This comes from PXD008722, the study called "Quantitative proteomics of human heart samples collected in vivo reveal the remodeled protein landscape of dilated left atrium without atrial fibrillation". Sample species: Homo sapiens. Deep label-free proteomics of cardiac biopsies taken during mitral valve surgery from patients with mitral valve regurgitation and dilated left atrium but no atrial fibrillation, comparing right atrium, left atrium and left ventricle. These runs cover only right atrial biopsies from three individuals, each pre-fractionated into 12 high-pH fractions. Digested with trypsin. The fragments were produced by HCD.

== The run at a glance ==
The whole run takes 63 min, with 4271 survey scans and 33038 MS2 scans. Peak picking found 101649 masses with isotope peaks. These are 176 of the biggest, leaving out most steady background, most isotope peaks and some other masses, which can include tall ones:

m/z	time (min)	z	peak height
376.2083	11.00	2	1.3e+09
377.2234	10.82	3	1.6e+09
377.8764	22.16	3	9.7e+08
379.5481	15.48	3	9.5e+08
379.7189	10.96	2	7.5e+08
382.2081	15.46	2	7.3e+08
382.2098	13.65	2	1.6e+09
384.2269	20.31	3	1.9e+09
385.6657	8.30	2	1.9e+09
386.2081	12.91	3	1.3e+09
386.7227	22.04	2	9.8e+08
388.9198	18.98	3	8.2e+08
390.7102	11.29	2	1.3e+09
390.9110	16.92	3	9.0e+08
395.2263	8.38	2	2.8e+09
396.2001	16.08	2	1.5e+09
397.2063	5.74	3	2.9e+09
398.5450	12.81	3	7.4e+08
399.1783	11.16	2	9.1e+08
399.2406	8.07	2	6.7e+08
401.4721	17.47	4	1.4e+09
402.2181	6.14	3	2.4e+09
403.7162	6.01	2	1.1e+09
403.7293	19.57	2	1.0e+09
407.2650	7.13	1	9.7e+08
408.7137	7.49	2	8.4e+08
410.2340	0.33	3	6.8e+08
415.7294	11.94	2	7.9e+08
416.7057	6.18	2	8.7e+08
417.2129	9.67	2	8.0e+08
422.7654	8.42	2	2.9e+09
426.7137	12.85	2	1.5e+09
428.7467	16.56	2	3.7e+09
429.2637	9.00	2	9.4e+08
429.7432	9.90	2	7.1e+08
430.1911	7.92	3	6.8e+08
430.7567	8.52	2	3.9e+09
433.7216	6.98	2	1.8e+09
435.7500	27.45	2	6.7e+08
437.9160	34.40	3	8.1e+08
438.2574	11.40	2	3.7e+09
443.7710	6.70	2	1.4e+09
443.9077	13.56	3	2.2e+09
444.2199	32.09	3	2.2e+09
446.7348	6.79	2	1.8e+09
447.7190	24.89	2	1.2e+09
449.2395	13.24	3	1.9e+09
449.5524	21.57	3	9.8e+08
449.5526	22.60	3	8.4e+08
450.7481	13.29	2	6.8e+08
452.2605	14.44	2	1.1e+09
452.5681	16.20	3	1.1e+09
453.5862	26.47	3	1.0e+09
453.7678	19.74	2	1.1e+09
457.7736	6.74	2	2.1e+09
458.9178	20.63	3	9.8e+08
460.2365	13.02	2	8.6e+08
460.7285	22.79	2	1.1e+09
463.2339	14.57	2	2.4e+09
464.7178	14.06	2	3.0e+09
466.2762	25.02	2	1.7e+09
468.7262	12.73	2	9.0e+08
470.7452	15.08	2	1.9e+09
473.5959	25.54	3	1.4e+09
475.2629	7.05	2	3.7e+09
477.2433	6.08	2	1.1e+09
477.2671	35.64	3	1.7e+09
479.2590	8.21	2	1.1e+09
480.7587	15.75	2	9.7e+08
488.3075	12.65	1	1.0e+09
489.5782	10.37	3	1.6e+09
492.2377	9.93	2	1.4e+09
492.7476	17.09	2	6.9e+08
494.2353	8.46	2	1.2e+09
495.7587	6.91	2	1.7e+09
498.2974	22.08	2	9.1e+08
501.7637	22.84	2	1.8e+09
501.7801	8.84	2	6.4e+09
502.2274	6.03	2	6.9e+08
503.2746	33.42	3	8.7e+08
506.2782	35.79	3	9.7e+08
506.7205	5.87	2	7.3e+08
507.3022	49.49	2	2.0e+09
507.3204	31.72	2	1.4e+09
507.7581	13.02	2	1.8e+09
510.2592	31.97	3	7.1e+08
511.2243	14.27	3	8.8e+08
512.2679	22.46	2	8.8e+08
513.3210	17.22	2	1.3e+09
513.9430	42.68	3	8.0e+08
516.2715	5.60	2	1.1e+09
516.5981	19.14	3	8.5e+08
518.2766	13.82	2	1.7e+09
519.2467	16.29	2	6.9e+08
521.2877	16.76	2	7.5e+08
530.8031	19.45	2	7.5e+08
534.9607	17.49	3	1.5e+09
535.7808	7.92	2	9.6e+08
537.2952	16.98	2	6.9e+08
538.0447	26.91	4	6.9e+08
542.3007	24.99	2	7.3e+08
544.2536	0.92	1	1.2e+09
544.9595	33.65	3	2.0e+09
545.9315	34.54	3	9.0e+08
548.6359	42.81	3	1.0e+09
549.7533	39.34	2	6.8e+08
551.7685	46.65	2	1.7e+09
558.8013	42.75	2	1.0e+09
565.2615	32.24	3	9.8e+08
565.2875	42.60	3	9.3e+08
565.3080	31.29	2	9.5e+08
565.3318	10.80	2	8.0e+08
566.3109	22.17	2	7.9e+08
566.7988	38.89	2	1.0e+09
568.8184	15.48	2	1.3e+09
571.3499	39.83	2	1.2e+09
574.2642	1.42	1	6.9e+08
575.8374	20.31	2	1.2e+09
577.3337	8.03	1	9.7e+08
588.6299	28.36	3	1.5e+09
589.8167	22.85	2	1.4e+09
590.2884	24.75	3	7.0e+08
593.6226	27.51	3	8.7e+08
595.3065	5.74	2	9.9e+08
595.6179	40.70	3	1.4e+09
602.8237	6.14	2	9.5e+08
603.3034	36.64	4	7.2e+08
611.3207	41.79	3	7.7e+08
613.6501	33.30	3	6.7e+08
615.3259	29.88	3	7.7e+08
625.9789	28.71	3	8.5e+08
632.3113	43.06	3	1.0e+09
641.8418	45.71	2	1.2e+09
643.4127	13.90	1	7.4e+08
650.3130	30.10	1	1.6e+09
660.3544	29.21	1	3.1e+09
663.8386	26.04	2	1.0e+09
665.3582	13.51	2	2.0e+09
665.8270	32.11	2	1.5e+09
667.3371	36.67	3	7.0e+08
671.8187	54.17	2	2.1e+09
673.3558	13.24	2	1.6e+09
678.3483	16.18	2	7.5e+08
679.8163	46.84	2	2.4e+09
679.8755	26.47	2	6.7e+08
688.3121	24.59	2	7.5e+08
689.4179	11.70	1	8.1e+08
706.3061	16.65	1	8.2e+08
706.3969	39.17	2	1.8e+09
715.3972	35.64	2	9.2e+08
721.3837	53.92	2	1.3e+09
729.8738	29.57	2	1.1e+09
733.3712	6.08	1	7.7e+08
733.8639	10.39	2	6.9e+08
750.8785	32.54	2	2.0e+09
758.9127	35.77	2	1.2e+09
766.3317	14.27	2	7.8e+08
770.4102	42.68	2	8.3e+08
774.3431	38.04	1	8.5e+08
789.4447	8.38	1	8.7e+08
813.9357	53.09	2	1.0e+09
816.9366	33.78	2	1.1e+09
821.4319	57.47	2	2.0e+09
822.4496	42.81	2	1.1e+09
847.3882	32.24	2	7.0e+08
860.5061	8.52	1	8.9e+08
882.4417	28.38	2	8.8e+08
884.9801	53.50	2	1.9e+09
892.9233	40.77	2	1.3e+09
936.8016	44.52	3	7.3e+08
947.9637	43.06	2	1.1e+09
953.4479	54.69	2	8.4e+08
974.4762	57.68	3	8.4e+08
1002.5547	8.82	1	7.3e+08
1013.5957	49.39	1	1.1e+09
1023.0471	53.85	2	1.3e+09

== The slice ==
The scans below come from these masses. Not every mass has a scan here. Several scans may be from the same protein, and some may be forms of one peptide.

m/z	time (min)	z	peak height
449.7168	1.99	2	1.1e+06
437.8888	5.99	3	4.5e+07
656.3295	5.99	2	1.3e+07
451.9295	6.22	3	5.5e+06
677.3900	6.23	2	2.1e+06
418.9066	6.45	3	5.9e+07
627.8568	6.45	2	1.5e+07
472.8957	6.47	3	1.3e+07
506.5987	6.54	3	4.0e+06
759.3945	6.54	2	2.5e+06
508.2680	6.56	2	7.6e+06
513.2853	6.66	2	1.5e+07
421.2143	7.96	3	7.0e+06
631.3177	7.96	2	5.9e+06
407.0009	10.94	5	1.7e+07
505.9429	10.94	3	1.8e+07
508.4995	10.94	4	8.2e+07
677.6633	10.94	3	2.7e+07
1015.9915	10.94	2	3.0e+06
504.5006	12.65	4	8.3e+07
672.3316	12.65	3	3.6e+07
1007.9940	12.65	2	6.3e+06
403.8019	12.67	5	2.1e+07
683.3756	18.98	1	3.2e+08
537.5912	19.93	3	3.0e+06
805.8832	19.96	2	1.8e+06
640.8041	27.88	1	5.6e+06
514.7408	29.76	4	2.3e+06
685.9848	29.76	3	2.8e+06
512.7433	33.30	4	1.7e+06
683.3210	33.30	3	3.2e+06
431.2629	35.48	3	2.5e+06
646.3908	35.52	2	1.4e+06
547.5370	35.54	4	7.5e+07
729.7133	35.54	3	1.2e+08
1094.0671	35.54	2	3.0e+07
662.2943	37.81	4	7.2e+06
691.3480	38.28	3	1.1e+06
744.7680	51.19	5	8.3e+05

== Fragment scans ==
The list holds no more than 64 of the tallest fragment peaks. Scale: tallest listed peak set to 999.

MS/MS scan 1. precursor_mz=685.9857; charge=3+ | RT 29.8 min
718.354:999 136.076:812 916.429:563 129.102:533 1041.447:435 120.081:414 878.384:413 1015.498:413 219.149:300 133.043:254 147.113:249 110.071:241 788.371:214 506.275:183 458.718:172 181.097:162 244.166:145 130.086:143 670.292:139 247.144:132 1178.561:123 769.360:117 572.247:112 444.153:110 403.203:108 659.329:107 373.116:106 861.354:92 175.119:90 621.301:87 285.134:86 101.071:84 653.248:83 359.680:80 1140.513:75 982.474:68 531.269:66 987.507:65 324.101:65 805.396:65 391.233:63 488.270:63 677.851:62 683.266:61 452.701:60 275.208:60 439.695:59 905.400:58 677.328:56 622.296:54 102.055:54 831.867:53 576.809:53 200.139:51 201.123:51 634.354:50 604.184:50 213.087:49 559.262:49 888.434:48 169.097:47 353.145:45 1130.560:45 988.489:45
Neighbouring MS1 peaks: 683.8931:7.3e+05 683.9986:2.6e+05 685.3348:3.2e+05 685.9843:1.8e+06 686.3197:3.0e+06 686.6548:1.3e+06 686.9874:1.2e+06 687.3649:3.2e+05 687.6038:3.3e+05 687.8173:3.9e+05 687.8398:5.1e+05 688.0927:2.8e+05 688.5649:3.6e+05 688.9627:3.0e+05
Likeliest peptide: FVFHQEQVYC[Carbamidomethyl]PDC[Carbamidomethyl]AKK, confident, 99%
What each peak is: 101.071: Imm-Q; 102.055: Imm-E; 110.071: Imm-H; 120.081: Imm-F; 129.102: y1-H2O; 130.086: y1-NH3; 133.043: Imm-C(cam); 136.076: Imm-Y; 147.113: y1; 200.139: internal AK; 213.087: internal PD; 219.149: a2; 247.144: b2; 275.208: y2; 285.134: internal FH; 324.101: internal YC[Carbamidomethyl]; 359.680: y6^2+; 373.116: internal C[Carbamidomethyl]PD; 439.695: y7^2+; 444.153: internal PDC[Carbamidomethyl]A; 458.718: b7^2+; 506.275: y4; 531.269: b4; 572.247: internal PDC[Carbamidomethyl]AK; 621.301: y5; 659.329: b5; 718.354: y6; 788.371: b6; 831.867: y13^2+; 861.354: y7-NH3; 878.384: y7; 888.434: a7; 905.400: y14^2+; 916.429: b7; 987.507: a8; 1015.498: b8; 1041.447: y8; 1140.513: y9; 1178.561: b9

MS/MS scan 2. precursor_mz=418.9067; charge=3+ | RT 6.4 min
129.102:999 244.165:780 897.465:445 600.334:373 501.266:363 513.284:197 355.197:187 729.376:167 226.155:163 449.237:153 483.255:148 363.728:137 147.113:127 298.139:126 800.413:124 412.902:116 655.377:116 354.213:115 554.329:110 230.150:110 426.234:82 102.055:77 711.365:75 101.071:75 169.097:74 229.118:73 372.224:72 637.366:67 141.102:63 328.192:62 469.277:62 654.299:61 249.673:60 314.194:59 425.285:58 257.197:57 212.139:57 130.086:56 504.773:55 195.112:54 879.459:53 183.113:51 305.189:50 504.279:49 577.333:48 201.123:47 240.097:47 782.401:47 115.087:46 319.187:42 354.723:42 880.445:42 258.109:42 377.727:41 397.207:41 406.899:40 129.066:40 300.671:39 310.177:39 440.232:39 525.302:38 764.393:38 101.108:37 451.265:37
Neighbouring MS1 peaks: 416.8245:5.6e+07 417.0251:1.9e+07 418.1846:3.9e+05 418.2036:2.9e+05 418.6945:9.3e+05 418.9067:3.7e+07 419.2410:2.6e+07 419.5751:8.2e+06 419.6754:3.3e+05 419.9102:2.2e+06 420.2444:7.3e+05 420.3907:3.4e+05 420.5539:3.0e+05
Likeliest peptide: TKKPAEVEQPK, confident, 99%
What each peak is: 101.071: Imm-Q; 101.108: Imm-K; 102.055: Imm-E; 129.102: y1-H2O; 130.086: y1-NH3; 141.102: internal PA-CO; 147.113: y1; 169.097: internal PA; 201.123: internal EV-CO; 212.139: b2-H2O; 226.155: y2-H2O; 229.118: internal EV; 230.150: b2; 240.097: internal EQ-H2O; 244.165: y2; 257.197: internal KK; 258.109: internal EQ; 298.139: internal PAE; 300.671: y5^2+; 319.187: b6-H2O^2+; 328.192: b6^2+; 354.213: y3-H2O; 355.197: y3-NH3; 372.224: y3; 377.727: b7^2+; 397.207: internal PAEV; 412.902: precursor-H2O^3+; 425.285: internal KKPA; 426.234: internal KPAE; 440.232: y8-H2O^2+; 449.237: y8^2+; 483.255: y4-H2O; 501.266: y4; 504.279: y9-H2O^2+; 504.773: y9-NH3^2+; 513.284: y9^2+; 577.333: y10^2+; 600.334: y5; 637.366: b6-H2O; 655.377: b6; 711.365: y6-H2O; 729.376: y6; 782.401: y7-H2O; 800.413: y7; 879.459: y8-H2O; 880.445: y8-NH3; 897.465: y8

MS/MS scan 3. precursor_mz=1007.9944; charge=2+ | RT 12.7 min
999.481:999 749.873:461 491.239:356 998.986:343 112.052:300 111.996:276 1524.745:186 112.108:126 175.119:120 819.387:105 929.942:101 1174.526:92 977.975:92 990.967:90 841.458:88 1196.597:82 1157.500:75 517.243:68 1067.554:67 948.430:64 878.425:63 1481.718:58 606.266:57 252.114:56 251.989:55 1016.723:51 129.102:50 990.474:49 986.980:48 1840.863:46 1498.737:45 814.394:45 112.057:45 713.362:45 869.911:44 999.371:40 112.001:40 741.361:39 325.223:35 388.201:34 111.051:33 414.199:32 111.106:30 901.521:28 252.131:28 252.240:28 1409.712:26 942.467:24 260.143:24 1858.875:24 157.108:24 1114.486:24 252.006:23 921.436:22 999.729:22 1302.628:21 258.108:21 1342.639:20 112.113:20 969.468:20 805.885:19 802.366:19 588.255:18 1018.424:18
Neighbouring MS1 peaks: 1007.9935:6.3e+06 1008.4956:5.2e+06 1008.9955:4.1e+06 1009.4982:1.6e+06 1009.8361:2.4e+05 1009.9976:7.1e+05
Likeliest peptide: MKQEPVKPEEGRDMANR, confident, 99%
What each peak is: 157.108: y1-H2O; 175.119: y1; 258.108: internal QE; 260.143: b2; 325.223: internal PVK; 388.201: b3; 491.239: y4; 517.243: b4; 588.255: y5-H2O; 606.266: y5; 713.362: b6; 741.361: y13-NH3^2+; 749.873: y13^2+; 802.366: y7-NH3; 805.885: y14-NH3^2+; 814.394: y14^2+; 819.387: y7; 841.458: b7; 869.911: y15-NH3^2+; 878.425: y15^2+; 942.467: y16^2+; 948.430: y8; 998.986: precursor-H2O^2+; 999.481: precursor-NH3^2+; 1067.554: b9; 1157.500: y10-NH3; 1174.526: y10; 1196.597: b10; 1302.628: y11; 1409.712: b12; 1481.718: y13-NH3; 1498.737: y13; 1524.745: b13; 1840.863: b16

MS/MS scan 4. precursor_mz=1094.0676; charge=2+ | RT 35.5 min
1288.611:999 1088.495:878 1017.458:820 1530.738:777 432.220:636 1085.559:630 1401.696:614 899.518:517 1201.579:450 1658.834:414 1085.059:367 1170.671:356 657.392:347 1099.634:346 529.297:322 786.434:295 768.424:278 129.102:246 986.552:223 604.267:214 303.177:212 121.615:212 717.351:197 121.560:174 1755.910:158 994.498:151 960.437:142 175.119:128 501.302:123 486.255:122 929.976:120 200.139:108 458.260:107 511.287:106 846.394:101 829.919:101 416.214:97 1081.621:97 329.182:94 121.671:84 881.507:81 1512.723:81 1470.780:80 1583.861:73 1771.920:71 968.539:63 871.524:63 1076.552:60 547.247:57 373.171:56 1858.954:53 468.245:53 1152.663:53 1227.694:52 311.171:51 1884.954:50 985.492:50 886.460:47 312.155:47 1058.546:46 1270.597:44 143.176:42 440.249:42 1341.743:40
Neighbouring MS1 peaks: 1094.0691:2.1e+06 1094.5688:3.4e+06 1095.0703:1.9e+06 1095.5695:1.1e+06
Likeliest peptide: AKESLKELSLAGNELGDEGAR, confident, 99%
What each peak is: 175.119: y1; 200.139: b2; 303.177: y3; 311.171: b3-H2O; 312.155: b3-NH3; 329.182: b3; 416.214: b4; 432.220: y4; 458.260: internal KESL; 501.302: a5; 511.287: b5-H2O; 529.297: b5; 547.247: y5; 604.267: y6; 657.392: b6; 717.351: y7; 768.424: b7-H2O; 786.434: b7; 829.919: y16^2+; 846.394: y8; 871.524: a8; 881.507: b8-H2O; 886.460: y17^2+; 899.518: b8; 929.976: y18^2+; 960.437: y9; 968.539: b9-H2O; 985.492: y19-H2O^2+; 986.552: b9; 994.498: y19^2+; 1017.458: y10; 1058.546: y20^2+; 1081.621: b10-H2O; 1085.059: precursor-H2O^2+; 1085.559: precursor-NH3^2+; 1088.495: y11; 1099.634: b10; 1152.663: b11-H2O; 1170.671: b11; 1201.579: y12; 1227.694: b12; 1270.597: y13-H2O; 1288.611: y13; 1341.743: b13; 1401.696: y14; 1470.780: b14; 1512.723: y15-H2O; 1530.738: y15; 1583.861: b15; 1658.834: y16; 1755.910: b17; 1771.920: y17; 1858.954: y18; 1884.954: b18

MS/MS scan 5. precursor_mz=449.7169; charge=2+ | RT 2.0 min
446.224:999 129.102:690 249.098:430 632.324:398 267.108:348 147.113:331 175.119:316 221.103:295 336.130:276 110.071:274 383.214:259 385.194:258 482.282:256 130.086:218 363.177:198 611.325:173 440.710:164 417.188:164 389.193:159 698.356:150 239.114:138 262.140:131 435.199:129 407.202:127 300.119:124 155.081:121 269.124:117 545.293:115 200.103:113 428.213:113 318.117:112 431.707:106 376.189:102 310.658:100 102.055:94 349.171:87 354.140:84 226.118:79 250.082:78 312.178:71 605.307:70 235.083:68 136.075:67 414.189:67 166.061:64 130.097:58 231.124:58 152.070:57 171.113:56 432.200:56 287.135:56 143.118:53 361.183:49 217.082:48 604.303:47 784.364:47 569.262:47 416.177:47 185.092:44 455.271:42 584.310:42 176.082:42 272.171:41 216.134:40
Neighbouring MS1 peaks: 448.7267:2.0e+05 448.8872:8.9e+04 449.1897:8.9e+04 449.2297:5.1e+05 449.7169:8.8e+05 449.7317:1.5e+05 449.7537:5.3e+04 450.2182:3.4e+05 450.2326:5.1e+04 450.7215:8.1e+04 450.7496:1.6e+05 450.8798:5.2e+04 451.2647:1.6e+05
Likeliest peptide: EHSVPSDK, confident, 99%
What each peak is: 102.055: a1; 110.071: Imm-H; 129.102: y1-H2O; 130.086: y1-NH3; 147.113: y1; 185.092: internal PS; 239.114: a2; 249.098: b2-H2O; 262.140: y2; 267.108: b2; 300.119: internal PSD; 336.130: b3-H2O; 349.171: y3; 354.140: b3; 376.189: y7-H2O^2+; 385.194: y7^2+; 428.213: y4-H2O; 435.199: b4-H2O; 440.710: precursor-H2O^2+; 446.224: y4; 545.293: y5; 632.324: y6

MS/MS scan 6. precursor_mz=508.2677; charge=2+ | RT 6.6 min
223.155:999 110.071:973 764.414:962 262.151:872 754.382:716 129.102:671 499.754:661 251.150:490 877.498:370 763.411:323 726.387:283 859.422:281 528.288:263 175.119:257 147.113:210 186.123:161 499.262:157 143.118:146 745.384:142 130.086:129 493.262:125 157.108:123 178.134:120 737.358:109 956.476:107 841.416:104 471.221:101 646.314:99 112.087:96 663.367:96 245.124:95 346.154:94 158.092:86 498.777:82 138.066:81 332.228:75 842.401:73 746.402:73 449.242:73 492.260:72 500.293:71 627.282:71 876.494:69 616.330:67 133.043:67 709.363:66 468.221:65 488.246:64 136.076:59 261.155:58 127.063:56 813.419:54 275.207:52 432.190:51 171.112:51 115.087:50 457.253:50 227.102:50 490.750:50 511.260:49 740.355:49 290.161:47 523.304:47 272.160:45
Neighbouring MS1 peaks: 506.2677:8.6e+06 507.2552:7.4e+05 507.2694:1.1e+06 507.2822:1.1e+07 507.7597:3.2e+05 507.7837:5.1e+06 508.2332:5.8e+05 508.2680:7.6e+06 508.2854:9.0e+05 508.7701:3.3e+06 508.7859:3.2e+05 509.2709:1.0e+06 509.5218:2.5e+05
Likeliest peptide: RNVSAPESR, confident, 99%
What each peak is: 112.087: Imm-R-NH3; 157.108: y1-H2O; 158.092: y1-NH3; 175.119: y1; 245.124: y2-NH3; 262.151: y2; 457.253: b4; 471.221: y4-NH3; 488.246: y4; 499.262: precursor-H2O^2+; 499.754: precursor-NH3^2+; 500.293: a5; 511.260: b5-NH3; 528.288: b5; 646.314: y6; 726.387: a7; 737.358: b7-NH3; 745.384: y7; 754.382: b7; 813.419: a8; 841.416: b8; 842.401: y8-NH3; 859.422: y8
Looks chimeric with: HITGLC[Carbamidomethyl]GKK/2 at m/z 507.28, with 147.113: y1; 251.150: b2; 275.207: y2; 332.228: y3; 492.260: y4; 763.411: y7; 876.494: y8

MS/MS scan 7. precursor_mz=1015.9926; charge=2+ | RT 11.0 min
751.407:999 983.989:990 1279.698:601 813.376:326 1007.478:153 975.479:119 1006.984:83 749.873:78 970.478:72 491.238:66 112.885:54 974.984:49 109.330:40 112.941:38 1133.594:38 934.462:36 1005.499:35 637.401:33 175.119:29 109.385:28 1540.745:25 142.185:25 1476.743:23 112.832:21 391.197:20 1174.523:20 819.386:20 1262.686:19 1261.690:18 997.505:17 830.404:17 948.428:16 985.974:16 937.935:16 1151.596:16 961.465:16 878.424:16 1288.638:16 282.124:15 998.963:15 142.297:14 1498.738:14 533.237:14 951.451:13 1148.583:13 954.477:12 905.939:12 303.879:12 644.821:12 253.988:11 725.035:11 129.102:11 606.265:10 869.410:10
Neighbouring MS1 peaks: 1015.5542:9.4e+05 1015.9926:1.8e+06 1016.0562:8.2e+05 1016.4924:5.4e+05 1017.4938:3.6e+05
Relative to scan 3, this peptide measures about 16.00 Da heavier. Shared peaks include that scan's y4, y5, y7, y8, y10, y13, y13^2+ and y15^2+. Moved by the same mass: scan 3's b4 to 533.237, b13 to 1540.745.
Likeliest peptide: M[Oxidation]KQEPVKPEEGRDMANR, probable, 90%
What each peak is: 175.119: y1; 491.238: y4; 533.237: b4; 606.265: y5; 749.873: y13^2+; 819.386: y7; 878.424: y15^2+; 948.428: y8; 983.989: precursor-CH4SO^2+; 1006.984: precursor-H2O^2+; 1007.478: precursor-NH3^2+; 1174.523: y10; 1476.743: b13-CH4SO; 1498.738: y13; 1540.745: b13

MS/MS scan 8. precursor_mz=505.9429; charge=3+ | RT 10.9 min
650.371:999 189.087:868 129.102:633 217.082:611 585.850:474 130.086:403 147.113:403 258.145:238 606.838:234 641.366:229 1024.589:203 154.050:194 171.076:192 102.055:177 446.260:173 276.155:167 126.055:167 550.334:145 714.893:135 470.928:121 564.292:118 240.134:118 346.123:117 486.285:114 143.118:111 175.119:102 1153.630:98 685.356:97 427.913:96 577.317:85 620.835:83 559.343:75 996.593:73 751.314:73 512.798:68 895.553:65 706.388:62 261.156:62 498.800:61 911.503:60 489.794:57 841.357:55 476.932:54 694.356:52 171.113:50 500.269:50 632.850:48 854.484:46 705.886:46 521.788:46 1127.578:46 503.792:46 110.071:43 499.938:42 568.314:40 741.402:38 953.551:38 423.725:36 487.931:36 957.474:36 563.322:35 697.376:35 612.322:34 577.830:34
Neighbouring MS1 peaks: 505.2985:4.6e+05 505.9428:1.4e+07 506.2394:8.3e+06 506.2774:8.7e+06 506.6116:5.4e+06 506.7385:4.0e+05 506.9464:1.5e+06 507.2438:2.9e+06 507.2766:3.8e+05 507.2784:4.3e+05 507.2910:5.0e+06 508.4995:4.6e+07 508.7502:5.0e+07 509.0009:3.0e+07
Likeliest peptide: SEEAKRQQLGIEK, confident, 99%
What each peak is: 102.055: Imm-E; 129.102: y1-H2O; 130.086: y1-NH3; 143.118: internal LG-CO; 147.113: y1; 171.113: internal LG; 189.087: a2; 217.082: b2; 258.145: y2-H2O; 276.155: y2; 346.123: b3; 446.260: y4; 476.932: y12^3+; 486.285: y8^2+; 499.938: precursor-H2O^3+; 500.269: precursor-NH3^3+; 550.334: y9^2+; 559.343: y5; 564.292: b10^2+; 585.850: y10^2+; 612.322: b11-NH3^2+; 620.835: b11^2+; 641.366: y11-H2O^2+; 650.371: y11^2+; 685.356: b12^2+; 705.886: y12-H2O^2+; 706.388: y12-H2O^2+ isotope; 714.893: y12^2+; 953.551: y8-H2O; 957.474: b8; 1127.578: b10

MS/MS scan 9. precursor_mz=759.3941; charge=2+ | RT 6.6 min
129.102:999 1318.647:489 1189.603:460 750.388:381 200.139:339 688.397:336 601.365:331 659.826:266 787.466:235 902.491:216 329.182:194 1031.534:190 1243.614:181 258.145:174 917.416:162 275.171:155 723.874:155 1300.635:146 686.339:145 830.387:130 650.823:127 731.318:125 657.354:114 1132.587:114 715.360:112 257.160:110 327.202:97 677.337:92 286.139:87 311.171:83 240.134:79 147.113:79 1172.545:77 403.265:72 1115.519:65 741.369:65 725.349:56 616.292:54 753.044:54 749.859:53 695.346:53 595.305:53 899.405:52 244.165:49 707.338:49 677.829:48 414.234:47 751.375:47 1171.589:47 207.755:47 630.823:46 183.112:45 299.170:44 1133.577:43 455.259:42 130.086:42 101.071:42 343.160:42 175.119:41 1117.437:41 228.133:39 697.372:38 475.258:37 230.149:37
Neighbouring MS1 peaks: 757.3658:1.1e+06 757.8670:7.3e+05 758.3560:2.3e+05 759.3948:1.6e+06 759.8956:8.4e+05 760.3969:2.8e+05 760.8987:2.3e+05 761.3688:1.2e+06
Likeliest peptide: AKEGTEDVSPTKQK, confident, 99%
What each peak is: 101.071: Imm-Q; 129.102: y1-H2O; 130.086: y1-NH3; 147.113: y1; 183.112: b2-NH3; 200.139: b2; 230.149: internal TK; 257.160: y2-H2O; 258.145: y2-NH3; 275.171: y2; 286.139: internal SPT; 311.171: b3-H2O; 327.202: internal PTK; 329.182: b3; 403.265: y3; 414.234: internal SPTK; 455.259: internal PTKQ; 595.305: y11^2+; 601.365: y5; 616.292: b6; 650.823: y12-H2O^2+; 659.826: y12^2+; 677.337: b13-H2O^2+; 677.829: b13-NH3^2+; 686.339: b13^2+; 688.397: y6; 715.360: y13-NH3^2+; 723.874: y13^2+; 731.318: b7; 750.388: precursor-H2O^2+; 787.466: y7; 830.387: b8; 899.405: b9-H2O; 902.491: y8; 917.416: b9; 1031.534: y9; 1115.519: b11; 1132.587: y10; 1171.589: y11-H2O; 1189.603: y11; 1243.614: b12; 1300.635: y12-H2O; 1318.647: y12

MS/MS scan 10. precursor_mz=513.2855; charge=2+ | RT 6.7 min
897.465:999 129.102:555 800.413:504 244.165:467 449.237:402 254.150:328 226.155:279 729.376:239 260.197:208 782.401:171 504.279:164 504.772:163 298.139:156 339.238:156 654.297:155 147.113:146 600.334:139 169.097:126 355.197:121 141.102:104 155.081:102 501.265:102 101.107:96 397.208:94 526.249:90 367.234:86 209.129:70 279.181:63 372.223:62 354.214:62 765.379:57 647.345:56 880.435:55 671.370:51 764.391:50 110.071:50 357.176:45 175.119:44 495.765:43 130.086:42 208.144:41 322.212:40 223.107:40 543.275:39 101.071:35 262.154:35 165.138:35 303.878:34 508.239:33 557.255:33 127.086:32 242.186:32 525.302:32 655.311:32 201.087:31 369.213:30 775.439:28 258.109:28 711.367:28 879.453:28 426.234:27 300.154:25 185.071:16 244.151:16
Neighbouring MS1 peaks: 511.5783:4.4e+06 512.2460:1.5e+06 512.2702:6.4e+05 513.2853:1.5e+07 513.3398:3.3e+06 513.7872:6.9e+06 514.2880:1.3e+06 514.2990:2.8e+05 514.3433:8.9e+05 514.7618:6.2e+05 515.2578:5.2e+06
Compared with scan 2, this peptide measures about 229.14 Da lighter. Shared peaks include scan 2's y2, y3, y4, y5, y6, y7, y8 and y8^2+. Moved by the same mass: scan 2's b6 to 426.234 (b4 here).
Likeliest peptide: KPAEVEQPK, confident, 99%
What each peak is: 101.071: Imm-Q; 101.107: a1; 129.102: y1-H2O; 130.086: y1-NH3; 141.102: internal PA-CO; 147.113: y1; 169.097: internal PA; 201.087: internal AE; 208.144: b2-H2O; 209.129: b2-NH3; 226.155: b2; 244.165: y2; 254.150: b5-H2O^2+; 258.109: internal EQ; 279.181: b3-H2O; 298.139: internal PAE; 300.154: internal AEV; 354.214: y3-H2O; 355.197: y3-NH3; 357.176: internal VEQ; 372.223: y3; 397.208: internal PAEV; 426.234: b4; 449.237: y8^2+; 501.265: y4; 504.279: precursor-H2O^2+; 504.772: precursor-NH3^2+; 525.302: b5; 526.249: internal PAEVE; 600.334: y5; 711.367: y6-H2O; 729.376: y6; 764.391: b7-H2O; 765.379: b7-NH3; 782.401: b7; 800.413: y7; 879.453: b8; 880.435: y8-NH3; 897.465: y8

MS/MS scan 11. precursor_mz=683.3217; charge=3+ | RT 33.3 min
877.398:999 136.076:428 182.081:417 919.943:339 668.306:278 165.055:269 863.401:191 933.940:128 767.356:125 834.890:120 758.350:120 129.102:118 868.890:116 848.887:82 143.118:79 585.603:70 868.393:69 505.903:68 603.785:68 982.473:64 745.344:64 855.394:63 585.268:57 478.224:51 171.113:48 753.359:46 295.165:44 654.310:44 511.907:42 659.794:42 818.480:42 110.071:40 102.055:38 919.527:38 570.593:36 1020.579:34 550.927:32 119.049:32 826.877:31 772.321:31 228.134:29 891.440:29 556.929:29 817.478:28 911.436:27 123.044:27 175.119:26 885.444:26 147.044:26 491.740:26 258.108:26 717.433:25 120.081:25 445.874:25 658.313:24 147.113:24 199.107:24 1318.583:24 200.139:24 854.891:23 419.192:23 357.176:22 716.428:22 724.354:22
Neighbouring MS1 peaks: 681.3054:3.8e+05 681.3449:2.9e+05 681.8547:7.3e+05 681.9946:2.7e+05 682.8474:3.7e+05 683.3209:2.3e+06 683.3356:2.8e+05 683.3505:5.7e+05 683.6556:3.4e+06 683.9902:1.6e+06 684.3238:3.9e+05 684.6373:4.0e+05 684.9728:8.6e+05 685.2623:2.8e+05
Likeliest peptide: YLDRYRDSHEPTYGIY, probable, 90%
What each peak is: 102.055: Imm-E; 110.071: Imm-H; 136.076: Imm-Y; 143.118: internal GI-CO; 171.113: internal GI; 182.081: y1; 199.107: internal PT; 295.165: y2; 419.192: internal PTYG; 491.740: b7^2+; 603.785: b9^2+; 659.794: b10-NH3^2+; 668.306: b10^2+; 758.350: b12-H2O^2+; 767.356: b12^2+; 848.887: b13^2+; 868.393: b14-H2O^2+; 868.890: b14-NH3^2+; 877.398: b14^2+; 933.940: b15^2+; 982.473: b7; 1318.583: b10-NH3

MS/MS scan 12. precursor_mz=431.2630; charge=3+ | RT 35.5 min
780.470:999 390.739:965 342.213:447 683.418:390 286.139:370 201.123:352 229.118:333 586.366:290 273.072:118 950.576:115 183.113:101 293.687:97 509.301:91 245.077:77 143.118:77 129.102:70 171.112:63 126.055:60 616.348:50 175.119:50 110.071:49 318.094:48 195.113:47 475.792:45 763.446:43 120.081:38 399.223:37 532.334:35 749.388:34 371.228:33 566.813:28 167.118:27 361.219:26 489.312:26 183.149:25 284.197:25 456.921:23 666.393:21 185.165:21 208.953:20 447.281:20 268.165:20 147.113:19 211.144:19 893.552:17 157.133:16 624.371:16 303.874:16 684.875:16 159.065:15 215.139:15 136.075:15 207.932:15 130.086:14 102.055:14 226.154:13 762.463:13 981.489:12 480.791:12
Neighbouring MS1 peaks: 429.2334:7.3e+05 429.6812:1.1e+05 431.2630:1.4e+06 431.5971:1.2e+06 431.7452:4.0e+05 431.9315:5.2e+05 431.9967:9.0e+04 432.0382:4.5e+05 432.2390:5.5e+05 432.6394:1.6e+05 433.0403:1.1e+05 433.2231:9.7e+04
Likeliest peptide: IDIGLPPPKVSR, confident, 99%
What each peak is: 143.118: internal IG-CO; 167.118: internal PP-CO; 171.112: internal IG; 175.119: y1; 183.149: internal LP-CO; 195.113: internal PP; 201.123: a2; 211.144: internal LP; 226.154: internal PK; 229.118: b2; 268.165: internal GLP; 284.197: internal IGL; 286.139: internal DIG; 293.687: y5^2+; 342.213: y6^2+; 361.219: y3; 371.228: a4; 390.739: y7^2+; 399.223: b4; 447.281: y8^2+; 475.792: y9^2+; 489.312: y4; 532.334: y10^2+; 586.366: y5; 666.393: y6-NH3; 683.418: y6; 762.463: y7-H2O; 763.446: y7-NH3; 780.470: y7; 893.552: y8; 950.576: y9

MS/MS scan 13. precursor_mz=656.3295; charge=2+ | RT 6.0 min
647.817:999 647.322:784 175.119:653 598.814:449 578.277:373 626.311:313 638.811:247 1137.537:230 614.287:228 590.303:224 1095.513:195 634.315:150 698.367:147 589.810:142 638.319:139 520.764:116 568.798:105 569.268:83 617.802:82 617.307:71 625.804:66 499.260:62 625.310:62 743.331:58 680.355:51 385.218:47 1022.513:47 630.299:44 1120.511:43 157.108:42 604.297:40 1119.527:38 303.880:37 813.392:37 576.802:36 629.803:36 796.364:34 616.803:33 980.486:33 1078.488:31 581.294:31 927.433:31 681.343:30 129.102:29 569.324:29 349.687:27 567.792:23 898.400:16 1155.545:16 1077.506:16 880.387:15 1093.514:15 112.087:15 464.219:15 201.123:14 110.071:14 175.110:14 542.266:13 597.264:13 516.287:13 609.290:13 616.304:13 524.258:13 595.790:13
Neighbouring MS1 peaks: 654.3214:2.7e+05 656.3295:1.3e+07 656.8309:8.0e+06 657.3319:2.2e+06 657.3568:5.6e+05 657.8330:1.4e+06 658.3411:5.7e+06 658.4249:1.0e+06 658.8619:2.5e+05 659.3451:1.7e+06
Likeliest peptide: DLRNDEHTRR, confident, 99%
What each peak is: 110.071: Imm-H; 112.087: Imm-R-NH3; 157.108: y1-H2O; 175.119: y1; 201.123: a2; 349.687: y5^2+; 385.218: b3; 464.219: y7^2+; 499.260: b4; 524.258: internal EHTR; 542.266: y8^2+; 569.268: b9^2+; 569.324: y4; 589.810: y9-H2O^2+; 590.303: y9-NH3^2+; 597.264: b5-NH3; 598.814: y9^2+; 614.287: b5; 647.322: precursor-H2O^2+; 647.817: precursor-NH3^2+; 680.355: y5-H2O; 681.343: y5-NH3; 698.367: y5; 743.331: b6; 796.364: y6-NH3; 813.392: y6; 880.387: b7; 927.433: y7; 1119.527: b9-H2O; 1120.511: b9-NH3; 1137.537: b9

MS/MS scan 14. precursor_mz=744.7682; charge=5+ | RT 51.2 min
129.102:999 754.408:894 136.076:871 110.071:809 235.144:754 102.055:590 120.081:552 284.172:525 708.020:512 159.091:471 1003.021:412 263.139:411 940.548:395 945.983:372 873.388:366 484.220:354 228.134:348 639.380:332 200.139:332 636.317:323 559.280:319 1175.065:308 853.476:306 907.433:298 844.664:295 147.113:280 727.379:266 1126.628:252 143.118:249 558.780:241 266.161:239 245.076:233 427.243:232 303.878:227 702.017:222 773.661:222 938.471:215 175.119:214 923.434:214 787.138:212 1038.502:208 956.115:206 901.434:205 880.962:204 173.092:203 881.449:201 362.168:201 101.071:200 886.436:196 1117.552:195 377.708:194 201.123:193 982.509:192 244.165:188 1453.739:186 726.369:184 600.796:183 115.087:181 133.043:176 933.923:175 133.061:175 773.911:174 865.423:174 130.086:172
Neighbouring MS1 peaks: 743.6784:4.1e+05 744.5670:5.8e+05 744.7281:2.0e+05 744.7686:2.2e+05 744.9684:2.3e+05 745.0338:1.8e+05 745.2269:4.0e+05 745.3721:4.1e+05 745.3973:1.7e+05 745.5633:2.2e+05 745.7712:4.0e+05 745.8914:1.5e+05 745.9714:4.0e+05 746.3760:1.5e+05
Likeliest peptide: VYEDETKVVHAVDGTAEN[Deamidated]GIHPLSSSEVDELIHK at M+1, probable, 90%
What each peak is: 102.055: Imm-E; 110.071: Imm-H; 129.102: y1-H2O; 130.086: y1-NH3; 136.076: Imm-Y; 147.113: y1; 173.092: internal TA; 201.123: internal LS; 235.144: a2; 245.076: internal ED; 263.139: b2; 266.161: y2-H2O; 284.172: y2; 377.708: y6^2+; 427.243: y7^2+; 600.796: b10^2+; 636.317: b11^2+; 639.380: y5; 726.369: y20^3+; 727.379: y13^2+; 754.408: y6; 853.476: y7; 880.962: y16^2+; 938.471: y17^2+; 956.115: b27^3+; 982.509: y8; 1117.552: y21^2+; 1175.065: y22^2+; 1453.739: y13

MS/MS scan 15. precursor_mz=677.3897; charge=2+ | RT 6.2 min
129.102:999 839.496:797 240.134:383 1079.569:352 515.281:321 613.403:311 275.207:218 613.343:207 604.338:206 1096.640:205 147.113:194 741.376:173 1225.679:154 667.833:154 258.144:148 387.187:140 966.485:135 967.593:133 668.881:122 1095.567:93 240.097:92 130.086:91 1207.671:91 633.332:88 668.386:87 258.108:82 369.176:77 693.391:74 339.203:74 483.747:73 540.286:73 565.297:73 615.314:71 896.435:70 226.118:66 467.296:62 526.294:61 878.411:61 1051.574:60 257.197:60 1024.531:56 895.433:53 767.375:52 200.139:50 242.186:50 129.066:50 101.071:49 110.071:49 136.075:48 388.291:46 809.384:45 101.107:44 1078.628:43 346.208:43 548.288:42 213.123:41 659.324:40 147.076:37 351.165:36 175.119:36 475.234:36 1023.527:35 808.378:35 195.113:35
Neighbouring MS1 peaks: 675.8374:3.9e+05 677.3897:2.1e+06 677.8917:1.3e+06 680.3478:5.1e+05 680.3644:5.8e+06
Likeliest peptide: KEEKPEPQIKK, confident, 99%
What each peak is: 101.071: Imm-Q; 101.107: a1; 129.102: y1-H2O; 130.086: y1-NH3; 147.113: y1; 226.118: internal PQ; 240.134: b2-H2O; 242.186: internal IK; 257.197: y2-H2O; 258.144: b2; 275.207: y2; 339.203: internal PQI; 369.176: b3-H2O; 387.187: b3; 388.291: y3; 467.296: internal PQIK; 475.234: b8-NH3^2+; 483.747: b8^2+; 515.281: b4; 540.286: b9^2+; 565.297: internal PEPQI; 604.338: b10^2+; 613.343: y10^2+; 613.403: y5; 668.386: precursor-H2O^2+; 668.881: precursor-NH3^2+; 693.391: internal PEPQIK; 741.376: b6; 839.496: y7; 966.485: b8; 967.593: y8; 1051.574: a9; 1078.628: y9-H2O; 1079.569: b9; 1096.640: y9; 1207.671: b10; 1225.679: y10

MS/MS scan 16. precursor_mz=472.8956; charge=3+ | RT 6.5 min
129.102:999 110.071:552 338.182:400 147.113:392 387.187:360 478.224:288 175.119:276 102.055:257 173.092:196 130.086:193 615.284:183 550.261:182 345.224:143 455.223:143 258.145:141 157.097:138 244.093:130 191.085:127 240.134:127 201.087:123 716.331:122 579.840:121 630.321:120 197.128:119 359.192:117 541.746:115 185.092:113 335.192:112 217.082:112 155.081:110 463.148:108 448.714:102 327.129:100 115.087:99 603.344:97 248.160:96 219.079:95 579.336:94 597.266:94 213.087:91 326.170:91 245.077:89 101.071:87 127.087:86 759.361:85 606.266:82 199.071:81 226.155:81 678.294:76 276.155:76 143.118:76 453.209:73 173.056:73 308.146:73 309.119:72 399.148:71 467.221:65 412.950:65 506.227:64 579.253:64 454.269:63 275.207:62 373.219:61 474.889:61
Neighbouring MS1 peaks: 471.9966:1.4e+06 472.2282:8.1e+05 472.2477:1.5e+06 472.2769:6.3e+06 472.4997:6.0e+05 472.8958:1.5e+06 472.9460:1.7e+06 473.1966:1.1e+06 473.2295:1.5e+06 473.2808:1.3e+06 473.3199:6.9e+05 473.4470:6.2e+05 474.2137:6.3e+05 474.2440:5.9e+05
Likeliest peptide: KENESLTHSTDR, probable, 90%
What each peak is: 102.055: Imm-E; 110.071: Imm-H; 175.119: y1; 240.134: b2-H2O; 258.145: b2; 308.146: y5^2+; 467.221: precursor-NH3^3+; 478.224: y4; 615.284: y5; 716.331: y6

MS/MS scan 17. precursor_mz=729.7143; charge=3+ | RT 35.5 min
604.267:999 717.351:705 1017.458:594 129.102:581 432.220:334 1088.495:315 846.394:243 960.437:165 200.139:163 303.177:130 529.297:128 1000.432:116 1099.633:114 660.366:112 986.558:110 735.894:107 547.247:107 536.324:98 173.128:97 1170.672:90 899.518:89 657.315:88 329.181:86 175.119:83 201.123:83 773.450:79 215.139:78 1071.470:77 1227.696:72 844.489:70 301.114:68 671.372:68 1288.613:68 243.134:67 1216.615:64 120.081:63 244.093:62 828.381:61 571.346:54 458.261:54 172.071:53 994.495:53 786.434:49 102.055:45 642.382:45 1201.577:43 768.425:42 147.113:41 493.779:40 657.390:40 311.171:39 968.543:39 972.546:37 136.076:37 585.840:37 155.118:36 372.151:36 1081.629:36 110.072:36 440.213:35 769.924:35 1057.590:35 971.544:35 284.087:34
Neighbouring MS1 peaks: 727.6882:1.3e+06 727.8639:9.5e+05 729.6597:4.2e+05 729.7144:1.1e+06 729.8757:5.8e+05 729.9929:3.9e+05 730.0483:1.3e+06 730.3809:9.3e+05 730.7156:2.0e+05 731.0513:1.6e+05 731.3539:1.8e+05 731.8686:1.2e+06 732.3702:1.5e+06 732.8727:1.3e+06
Same neutral mass as scan 4, in a different charge state and at about the same time. Recurring here: scan 4's y7, y8, y9, y10, y11, y12, y13 and y19^2+.
Likeliest peptide: AKESLKELSLAGNELGDEGAR, confident, 99%
What each peak is: 102.055: Imm-E; 172.071: internal GN; 173.128: internal SL-CO; 175.119: y1; 200.139: b2; 201.123: internal SL; 215.139: internal EL-CO; 243.134: internal EL; 244.093: internal NE; 301.114: internal GNE; 303.177: y3; 311.171: b3-H2O; 329.181: b3; 372.151: internal AGNE; 432.220: y4; 458.261: internal KESL; 493.779: b9^2+; 529.297: b5; 547.247: y5; 585.840: b11^2+; 604.267: y6; 657.390: b6; 671.372: b13^2+; 717.351: y7; 735.894: b14^2+; 768.425: b7-H2O; 786.434: b7; 828.381: y8-H2O; 846.394: y8; 899.518: b8; 960.437: y9; 968.543: b9-H2O; 986.558: b9; 994.495: y19^2+; 1000.432: y10-NH3; 1017.458: y10; 1071.470: y11-NH3; 1081.629: b10-H2O; 1088.495: y11; 1099.633: b10; 1170.672: b11; 1201.577: y12; 1227.696: b12; 1288.613: y13

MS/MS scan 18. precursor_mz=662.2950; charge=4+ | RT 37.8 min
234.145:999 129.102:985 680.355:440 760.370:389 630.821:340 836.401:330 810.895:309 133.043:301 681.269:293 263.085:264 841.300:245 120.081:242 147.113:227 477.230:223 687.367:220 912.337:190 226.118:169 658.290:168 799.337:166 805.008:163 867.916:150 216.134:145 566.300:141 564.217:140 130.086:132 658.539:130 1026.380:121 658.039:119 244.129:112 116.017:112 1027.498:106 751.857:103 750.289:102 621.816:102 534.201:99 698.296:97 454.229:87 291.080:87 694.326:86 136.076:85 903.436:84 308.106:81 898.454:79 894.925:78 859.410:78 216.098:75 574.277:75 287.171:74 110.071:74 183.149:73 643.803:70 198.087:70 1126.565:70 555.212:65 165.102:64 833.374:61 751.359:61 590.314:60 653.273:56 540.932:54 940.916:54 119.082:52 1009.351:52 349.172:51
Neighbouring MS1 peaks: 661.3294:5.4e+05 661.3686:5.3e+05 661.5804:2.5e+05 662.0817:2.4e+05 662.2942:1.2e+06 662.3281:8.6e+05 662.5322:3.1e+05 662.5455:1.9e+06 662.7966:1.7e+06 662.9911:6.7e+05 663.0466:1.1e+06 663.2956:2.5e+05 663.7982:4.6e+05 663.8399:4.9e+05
Likeliest peptide: C[Pyro-carbamidomethyl]FDKFC[Carbamidomethyl]ANTC[Carbamidomethyl]VEC[Carbamidomethyl]RKPIGADSK, likely, 75%
What each peak is: 116.017: a1; 120.081: Imm-F; 129.102: y1-H2O; 130.086: y1-NH3; 133.043: Imm-C(cam); 147.113: y1; 198.087: internal NT-H2O; 216.098: internal NT; 216.134: y2-H2O; 234.145: y2; 244.129: internal DK; 263.085: a2; 291.080: b2; 308.106: internal FC[Carbamidomethyl]; 349.172: y3; 454.229: internal PIGAD; 477.230: y5; 534.201: b4; 540.932: y14^3+; 555.212: b9-H2O^2+; 564.217: b9^2+; 566.300: y10^2+; 574.277: internal EC[Carbamidomethyl]RK; 590.314: y6; 621.816: y11-H2O^2+; 630.821: y11^2+; 653.273: a5; 658.039: precursor-NH3^4+; 658.290: precursor-NH3^4+ isotope; 658.539: precursor-NH3^4+ 2nd isotope; 680.355: y12^2+; 681.269: b5; 687.367: y7; 751.359: y13-H2O^2+; 751.857: y13-NH3^2+; 760.370: y13^2+; 805.008: b20^3+; 810.895: y14^2+; 841.300: b6; 859.410: y15-NH3^2+; 867.916: y15^2+; 894.925: y16-NH3^2+; 903.436: y16^2+; 912.337: b7; 1009.351: b8-NH3; 1026.380: b8

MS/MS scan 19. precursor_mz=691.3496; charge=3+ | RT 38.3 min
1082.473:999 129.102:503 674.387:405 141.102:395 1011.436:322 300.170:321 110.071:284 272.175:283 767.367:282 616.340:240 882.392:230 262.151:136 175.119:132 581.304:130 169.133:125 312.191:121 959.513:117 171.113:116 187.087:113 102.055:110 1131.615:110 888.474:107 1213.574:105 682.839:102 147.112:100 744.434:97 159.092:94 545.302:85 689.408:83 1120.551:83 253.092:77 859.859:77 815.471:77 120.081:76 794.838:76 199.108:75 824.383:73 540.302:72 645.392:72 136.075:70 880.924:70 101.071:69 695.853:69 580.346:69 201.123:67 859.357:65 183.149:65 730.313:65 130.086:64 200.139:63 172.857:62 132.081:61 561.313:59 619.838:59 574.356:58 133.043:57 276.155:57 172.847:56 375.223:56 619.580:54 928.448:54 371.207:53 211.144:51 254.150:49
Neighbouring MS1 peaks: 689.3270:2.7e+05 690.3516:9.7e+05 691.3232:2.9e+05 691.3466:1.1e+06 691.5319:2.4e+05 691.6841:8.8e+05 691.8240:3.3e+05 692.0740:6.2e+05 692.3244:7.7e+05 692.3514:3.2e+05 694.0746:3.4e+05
Likeliest peptide: TPLIDLC[Carbamidomethyl]DGQADQAAKVEK, probable, 90%
What each peak is: 101.071: Imm-Q; 102.055: Imm-E; 129.102: y1-H2O; 130.086: y1-NH3; 133.043: Imm-C(cam); 147.112: y1; 171.113: a2; 199.108: b2; 276.155: y2; 312.191: b3; 375.223: y3; 540.302: b5; 574.356: y5; 645.392: y6; 824.383: y15^2+; 880.924: y16^2+; 888.474: y8; 928.448: b8; 959.513: y9

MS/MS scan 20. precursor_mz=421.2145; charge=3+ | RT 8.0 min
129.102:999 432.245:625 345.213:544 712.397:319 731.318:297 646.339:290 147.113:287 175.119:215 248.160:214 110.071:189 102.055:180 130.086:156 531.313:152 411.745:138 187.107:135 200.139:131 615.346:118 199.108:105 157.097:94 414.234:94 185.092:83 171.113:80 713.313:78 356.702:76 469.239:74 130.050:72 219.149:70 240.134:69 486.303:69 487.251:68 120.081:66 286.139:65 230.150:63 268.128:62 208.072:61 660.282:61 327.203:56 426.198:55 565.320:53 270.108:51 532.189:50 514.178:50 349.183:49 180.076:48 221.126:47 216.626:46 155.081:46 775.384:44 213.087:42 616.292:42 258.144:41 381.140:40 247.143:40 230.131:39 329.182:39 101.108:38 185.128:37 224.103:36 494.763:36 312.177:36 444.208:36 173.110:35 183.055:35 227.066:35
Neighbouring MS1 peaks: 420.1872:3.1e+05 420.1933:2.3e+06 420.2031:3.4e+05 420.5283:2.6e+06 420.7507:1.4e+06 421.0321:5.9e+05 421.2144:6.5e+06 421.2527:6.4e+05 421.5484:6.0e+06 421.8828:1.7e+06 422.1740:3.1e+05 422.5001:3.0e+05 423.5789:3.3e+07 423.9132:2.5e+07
Against scan 9, this peptide measures about 256.15 Da lighter. Recurring here: that scan's b2, b3, b6, b7 and y1. Moved by the same mass: scan 9's y5 to 345.213 (y3 here), y6 to 432.245 (y4 here), y7 to 531.313 (y5 here), y8 to 646.339 (y6 here), y9 to 775.384 (y7 here).
Likeliest peptide: AKEGTEDVSPTK, confident, 99%
What each peak is: 101.108: Imm-K; 102.055: Imm-E; 129.102: y1-H2O; 130.086: y1-NH3; 147.113: y1; 171.113: internal PT-CO; 173.110: y3^2+; 185.092: b4-NH3^2+; 187.107: internal VS; 199.108: internal PT; 200.139: b2; 216.626: y4^2+; 230.150: y2-H2O; 240.134: internal KE-H2O; 248.160: y2; 258.144: internal KE; 268.128: internal SPT-H2O; 286.139: internal SPT; 327.203: y3-H2O; 329.182: b3; 345.213: y3; 414.234: y4-H2O; 432.245: y4; 469.239: b5-H2O; 487.251: b5; 531.313: y5; 616.292: b6; 646.339: y6; 713.313: b7-H2O; 731.318: b7; 775.384: y7

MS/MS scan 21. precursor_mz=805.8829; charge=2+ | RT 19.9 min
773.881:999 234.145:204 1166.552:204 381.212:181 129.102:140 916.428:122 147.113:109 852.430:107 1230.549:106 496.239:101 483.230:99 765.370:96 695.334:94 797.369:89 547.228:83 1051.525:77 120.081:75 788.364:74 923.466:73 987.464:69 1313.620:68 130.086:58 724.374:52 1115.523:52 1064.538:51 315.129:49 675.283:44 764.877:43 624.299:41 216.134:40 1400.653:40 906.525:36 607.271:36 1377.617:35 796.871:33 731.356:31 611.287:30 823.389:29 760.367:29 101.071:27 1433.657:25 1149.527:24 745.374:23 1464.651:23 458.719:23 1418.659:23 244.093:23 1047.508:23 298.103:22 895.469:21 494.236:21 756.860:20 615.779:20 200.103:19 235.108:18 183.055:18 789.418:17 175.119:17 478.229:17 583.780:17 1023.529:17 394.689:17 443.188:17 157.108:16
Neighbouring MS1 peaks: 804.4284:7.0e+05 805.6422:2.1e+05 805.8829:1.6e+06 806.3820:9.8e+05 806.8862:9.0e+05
Likeliest peptide: RM[Oxidation]QDQLQAQDFSK, confident, 99%
What each peak is: 101.071: Imm-Q; 120.081: Imm-F; 129.102: y1-H2O; 130.086: y1-NH3; 147.113: y1; 200.103: internal QA; 216.134: y2-H2O; 234.145: y2; 235.108: internal FS; 244.093: internal QD; 315.129: internal AQD; 381.212: y3; 394.689: b6^2+; 443.188: internal QAQD; 458.719: b7^2+; 478.229: y4-H2O; 483.230: b4-CH4SO; 494.236: b8^2+; 496.239: y4; 547.228: b4; 607.271: y5-NH3; 611.287: b5-CH4SO; 615.779: b10^2+; 624.299: y5; 675.283: b5; 695.334: y6; 724.374: b6-CH4SO; 773.881: precursor-CH4SO^2+; 788.364: b6; 796.871: precursor-H2O^2+; 797.369: precursor-NH3^2+; 823.389: y7; 852.430: b7-CH4SO; 916.428: b7; 923.466: b8-CH4SO; 987.464: b8; 1047.508: y9-NH3; 1051.525: b9-CH4SO; 1064.538: y9; 1115.523: b9; 1166.552: b10-CH4SO; 1230.549: b10; 1313.620: b11-CH4SO; 1377.617: b11; 1400.653: b12-CH4SO; 1464.651: b12

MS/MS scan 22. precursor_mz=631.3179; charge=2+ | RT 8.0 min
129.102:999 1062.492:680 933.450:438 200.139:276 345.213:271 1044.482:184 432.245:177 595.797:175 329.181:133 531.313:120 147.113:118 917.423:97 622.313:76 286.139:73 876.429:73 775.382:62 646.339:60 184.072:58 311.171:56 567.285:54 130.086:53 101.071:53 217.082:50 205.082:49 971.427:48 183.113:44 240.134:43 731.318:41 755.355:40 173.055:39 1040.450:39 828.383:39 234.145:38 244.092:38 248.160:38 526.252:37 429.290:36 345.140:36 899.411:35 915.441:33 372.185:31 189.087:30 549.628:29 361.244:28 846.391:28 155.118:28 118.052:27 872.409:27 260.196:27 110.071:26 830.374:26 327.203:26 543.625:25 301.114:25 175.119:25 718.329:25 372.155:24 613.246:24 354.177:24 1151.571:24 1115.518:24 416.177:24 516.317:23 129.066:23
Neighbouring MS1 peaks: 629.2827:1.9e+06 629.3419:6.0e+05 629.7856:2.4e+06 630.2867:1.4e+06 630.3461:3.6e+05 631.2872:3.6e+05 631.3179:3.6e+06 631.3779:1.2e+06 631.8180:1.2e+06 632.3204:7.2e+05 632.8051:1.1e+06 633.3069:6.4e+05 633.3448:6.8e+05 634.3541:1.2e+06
Same neutral mass as scan 20, at another charge and at about the same time. Shared peaks include that scan's b7, y1, y2, y3, y4, y5, y6 and y7.
Likeliest peptide: AKEGTEDVSPTK, confident, 99%
What each peak is: 129.102: y1-H2O; 130.086: y1-NH3; 147.113: y1; 183.113: b2-NH3; 200.139: b2; 248.160: y2; 286.139: internal SPT; 311.171: b3-H2O; 327.203: y3-H2O; 329.181: b3; 345.213: y3; 432.245: y4; 531.313: y5; 595.797: y11^2+; 622.313: precursor-H2O^2+; 646.339: y6; 731.318: b7; 775.382: y7; 876.429: y8; 899.411: b9-H2O; 915.441: y9-H2O; 917.423: b9; 933.450: y9; 1044.482: y10-H2O; 1062.492: y10; 1115.518: b11

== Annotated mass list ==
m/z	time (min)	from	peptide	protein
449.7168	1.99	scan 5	EHSVPSDK	TRDN
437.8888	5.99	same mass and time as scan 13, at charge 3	DLRNDEHTRR	RHOA
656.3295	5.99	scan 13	DLRNDEHTRR	RHOA
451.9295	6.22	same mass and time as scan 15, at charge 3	KEEKPEPQIKK	TRDN
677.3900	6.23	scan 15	KEEKPEPQIKK	TRDN
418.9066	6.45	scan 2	TKKPAEVEQPK	TRDN
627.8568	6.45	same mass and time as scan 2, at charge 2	TKKPAEVEQPK	TRDN
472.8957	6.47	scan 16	KENESLTHSTDR	PALLD
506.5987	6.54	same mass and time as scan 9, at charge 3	AKEGTEDVSPTKQK	TRDN
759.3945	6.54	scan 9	AKEGTEDVSPTKQK	TRDN
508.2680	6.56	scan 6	RNVSAPESR	MRPL44
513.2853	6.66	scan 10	KPAEVEQPK	TRDN
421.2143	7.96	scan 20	AKEGTEDVSPTK	TRDN
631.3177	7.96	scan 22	AKEGTEDVSPTK	TRDN
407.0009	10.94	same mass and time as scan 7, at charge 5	M[Oxidation]KQEPVKPEEGRDMANR	RHOA
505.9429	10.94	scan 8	SEEAKRQQLGIEK	MRPL44
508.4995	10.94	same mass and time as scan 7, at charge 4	M[Oxidation]KQEPVKPEEGRDMANR	RHOA
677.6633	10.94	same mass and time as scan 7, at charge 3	M[Oxidation]KQEPVKPEEGRDMANR	RHOA
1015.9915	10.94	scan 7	M[Oxidation]KQEPVKPEEGRDMANR	RHOA
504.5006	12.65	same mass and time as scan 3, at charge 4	MKQEPVKPEEGRDMANR	RHOA
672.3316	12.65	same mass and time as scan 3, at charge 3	MKQEPVKPEEGRDMANR	RHOA
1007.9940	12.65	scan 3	MKQEPVKPEEGRDMANR	RHOA
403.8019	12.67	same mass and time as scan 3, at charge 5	MKQEPVKPEEGRDMANR	RHOA
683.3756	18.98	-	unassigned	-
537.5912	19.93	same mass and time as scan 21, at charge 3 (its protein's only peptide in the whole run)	RM[Oxidation]QDQLQAQDFSK	EHD3 (rests on one peptide)
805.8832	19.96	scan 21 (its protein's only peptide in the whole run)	RM[Oxidation]QDQLQAQDFSK	EHD3 (rests on one peptide)
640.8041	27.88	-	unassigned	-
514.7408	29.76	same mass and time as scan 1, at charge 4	FVFHQEQVYC[Carbamidomethyl]PDC[Carbamidomethyl]AKK	FHL1 (or a close relative)
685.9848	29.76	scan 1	FVFHQEQVYC[Carbamidomethyl]PDC[Carbamidomethyl]AKK	FHL1 (or a close relative)
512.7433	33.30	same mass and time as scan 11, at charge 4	YLDRYRDSHEPTYGIY	MRPL38
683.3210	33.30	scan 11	YLDRYRDSHEPTYGIY	MRPL38
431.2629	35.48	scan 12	IDIGLPPPKVSR	MRPL38
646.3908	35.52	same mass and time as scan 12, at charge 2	IDIGLPPPKVSR	MRPL38
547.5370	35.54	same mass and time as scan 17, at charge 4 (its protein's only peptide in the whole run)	AKESLKELSLAGNELGDEGAR	RNH1 (rests on one peptide)
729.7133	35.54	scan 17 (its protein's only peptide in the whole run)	AKESLKELSLAGNELGDEGAR	RNH1 (rests on one peptide)
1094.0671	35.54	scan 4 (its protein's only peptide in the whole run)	AKESLKELSLAGNELGDEGAR	RNH1 (rests on one peptide)
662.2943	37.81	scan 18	C[Pyro-carbamidomethyl]FDKFC[Carbamidomethyl]ANTC[Carbamidomethyl]VEC[Carbamidomethyl]RKPIGADSK (uncertain)	FHL1 (or a close relative), if the peptide is right
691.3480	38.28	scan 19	TPLIDLC[Carbamidomethyl]DGQADQAAKVEK	FAM120A
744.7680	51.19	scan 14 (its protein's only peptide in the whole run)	VYEDETKVVHAVDGTAEN[Deamidated]GIHPLSSSEVDELIHK at M+1	PALM (rests on one peptide)

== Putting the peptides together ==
- Scans 2, 5, 9, 10, 15, 20 and 22: 6 peptides of Triadin (TRDN, Q13061). These scans cover residues 383-393, 413-420, 518-528 and 670-683 of its 729 residues.
- Scans 3, 7 and 13: 2 peptides of Transforming protein RhoA (RHOA, P61586). These scans cover residues 120-129 and 134-150 of its 193 residues.
- Scans 6 and 8: 2 peptides of Large ribosomal subunit protein mL44 (MRPL44, Q9H9J2). These scans cover residues 100-112 and 248-256 of its 332 residues.
- Scans 11 and 12: 2 peptides of Large ribosomal subunit protein mL38 (MRPL38, Q96DV4). These scans cover residues 88-99 and 365-380 of its 380 residues.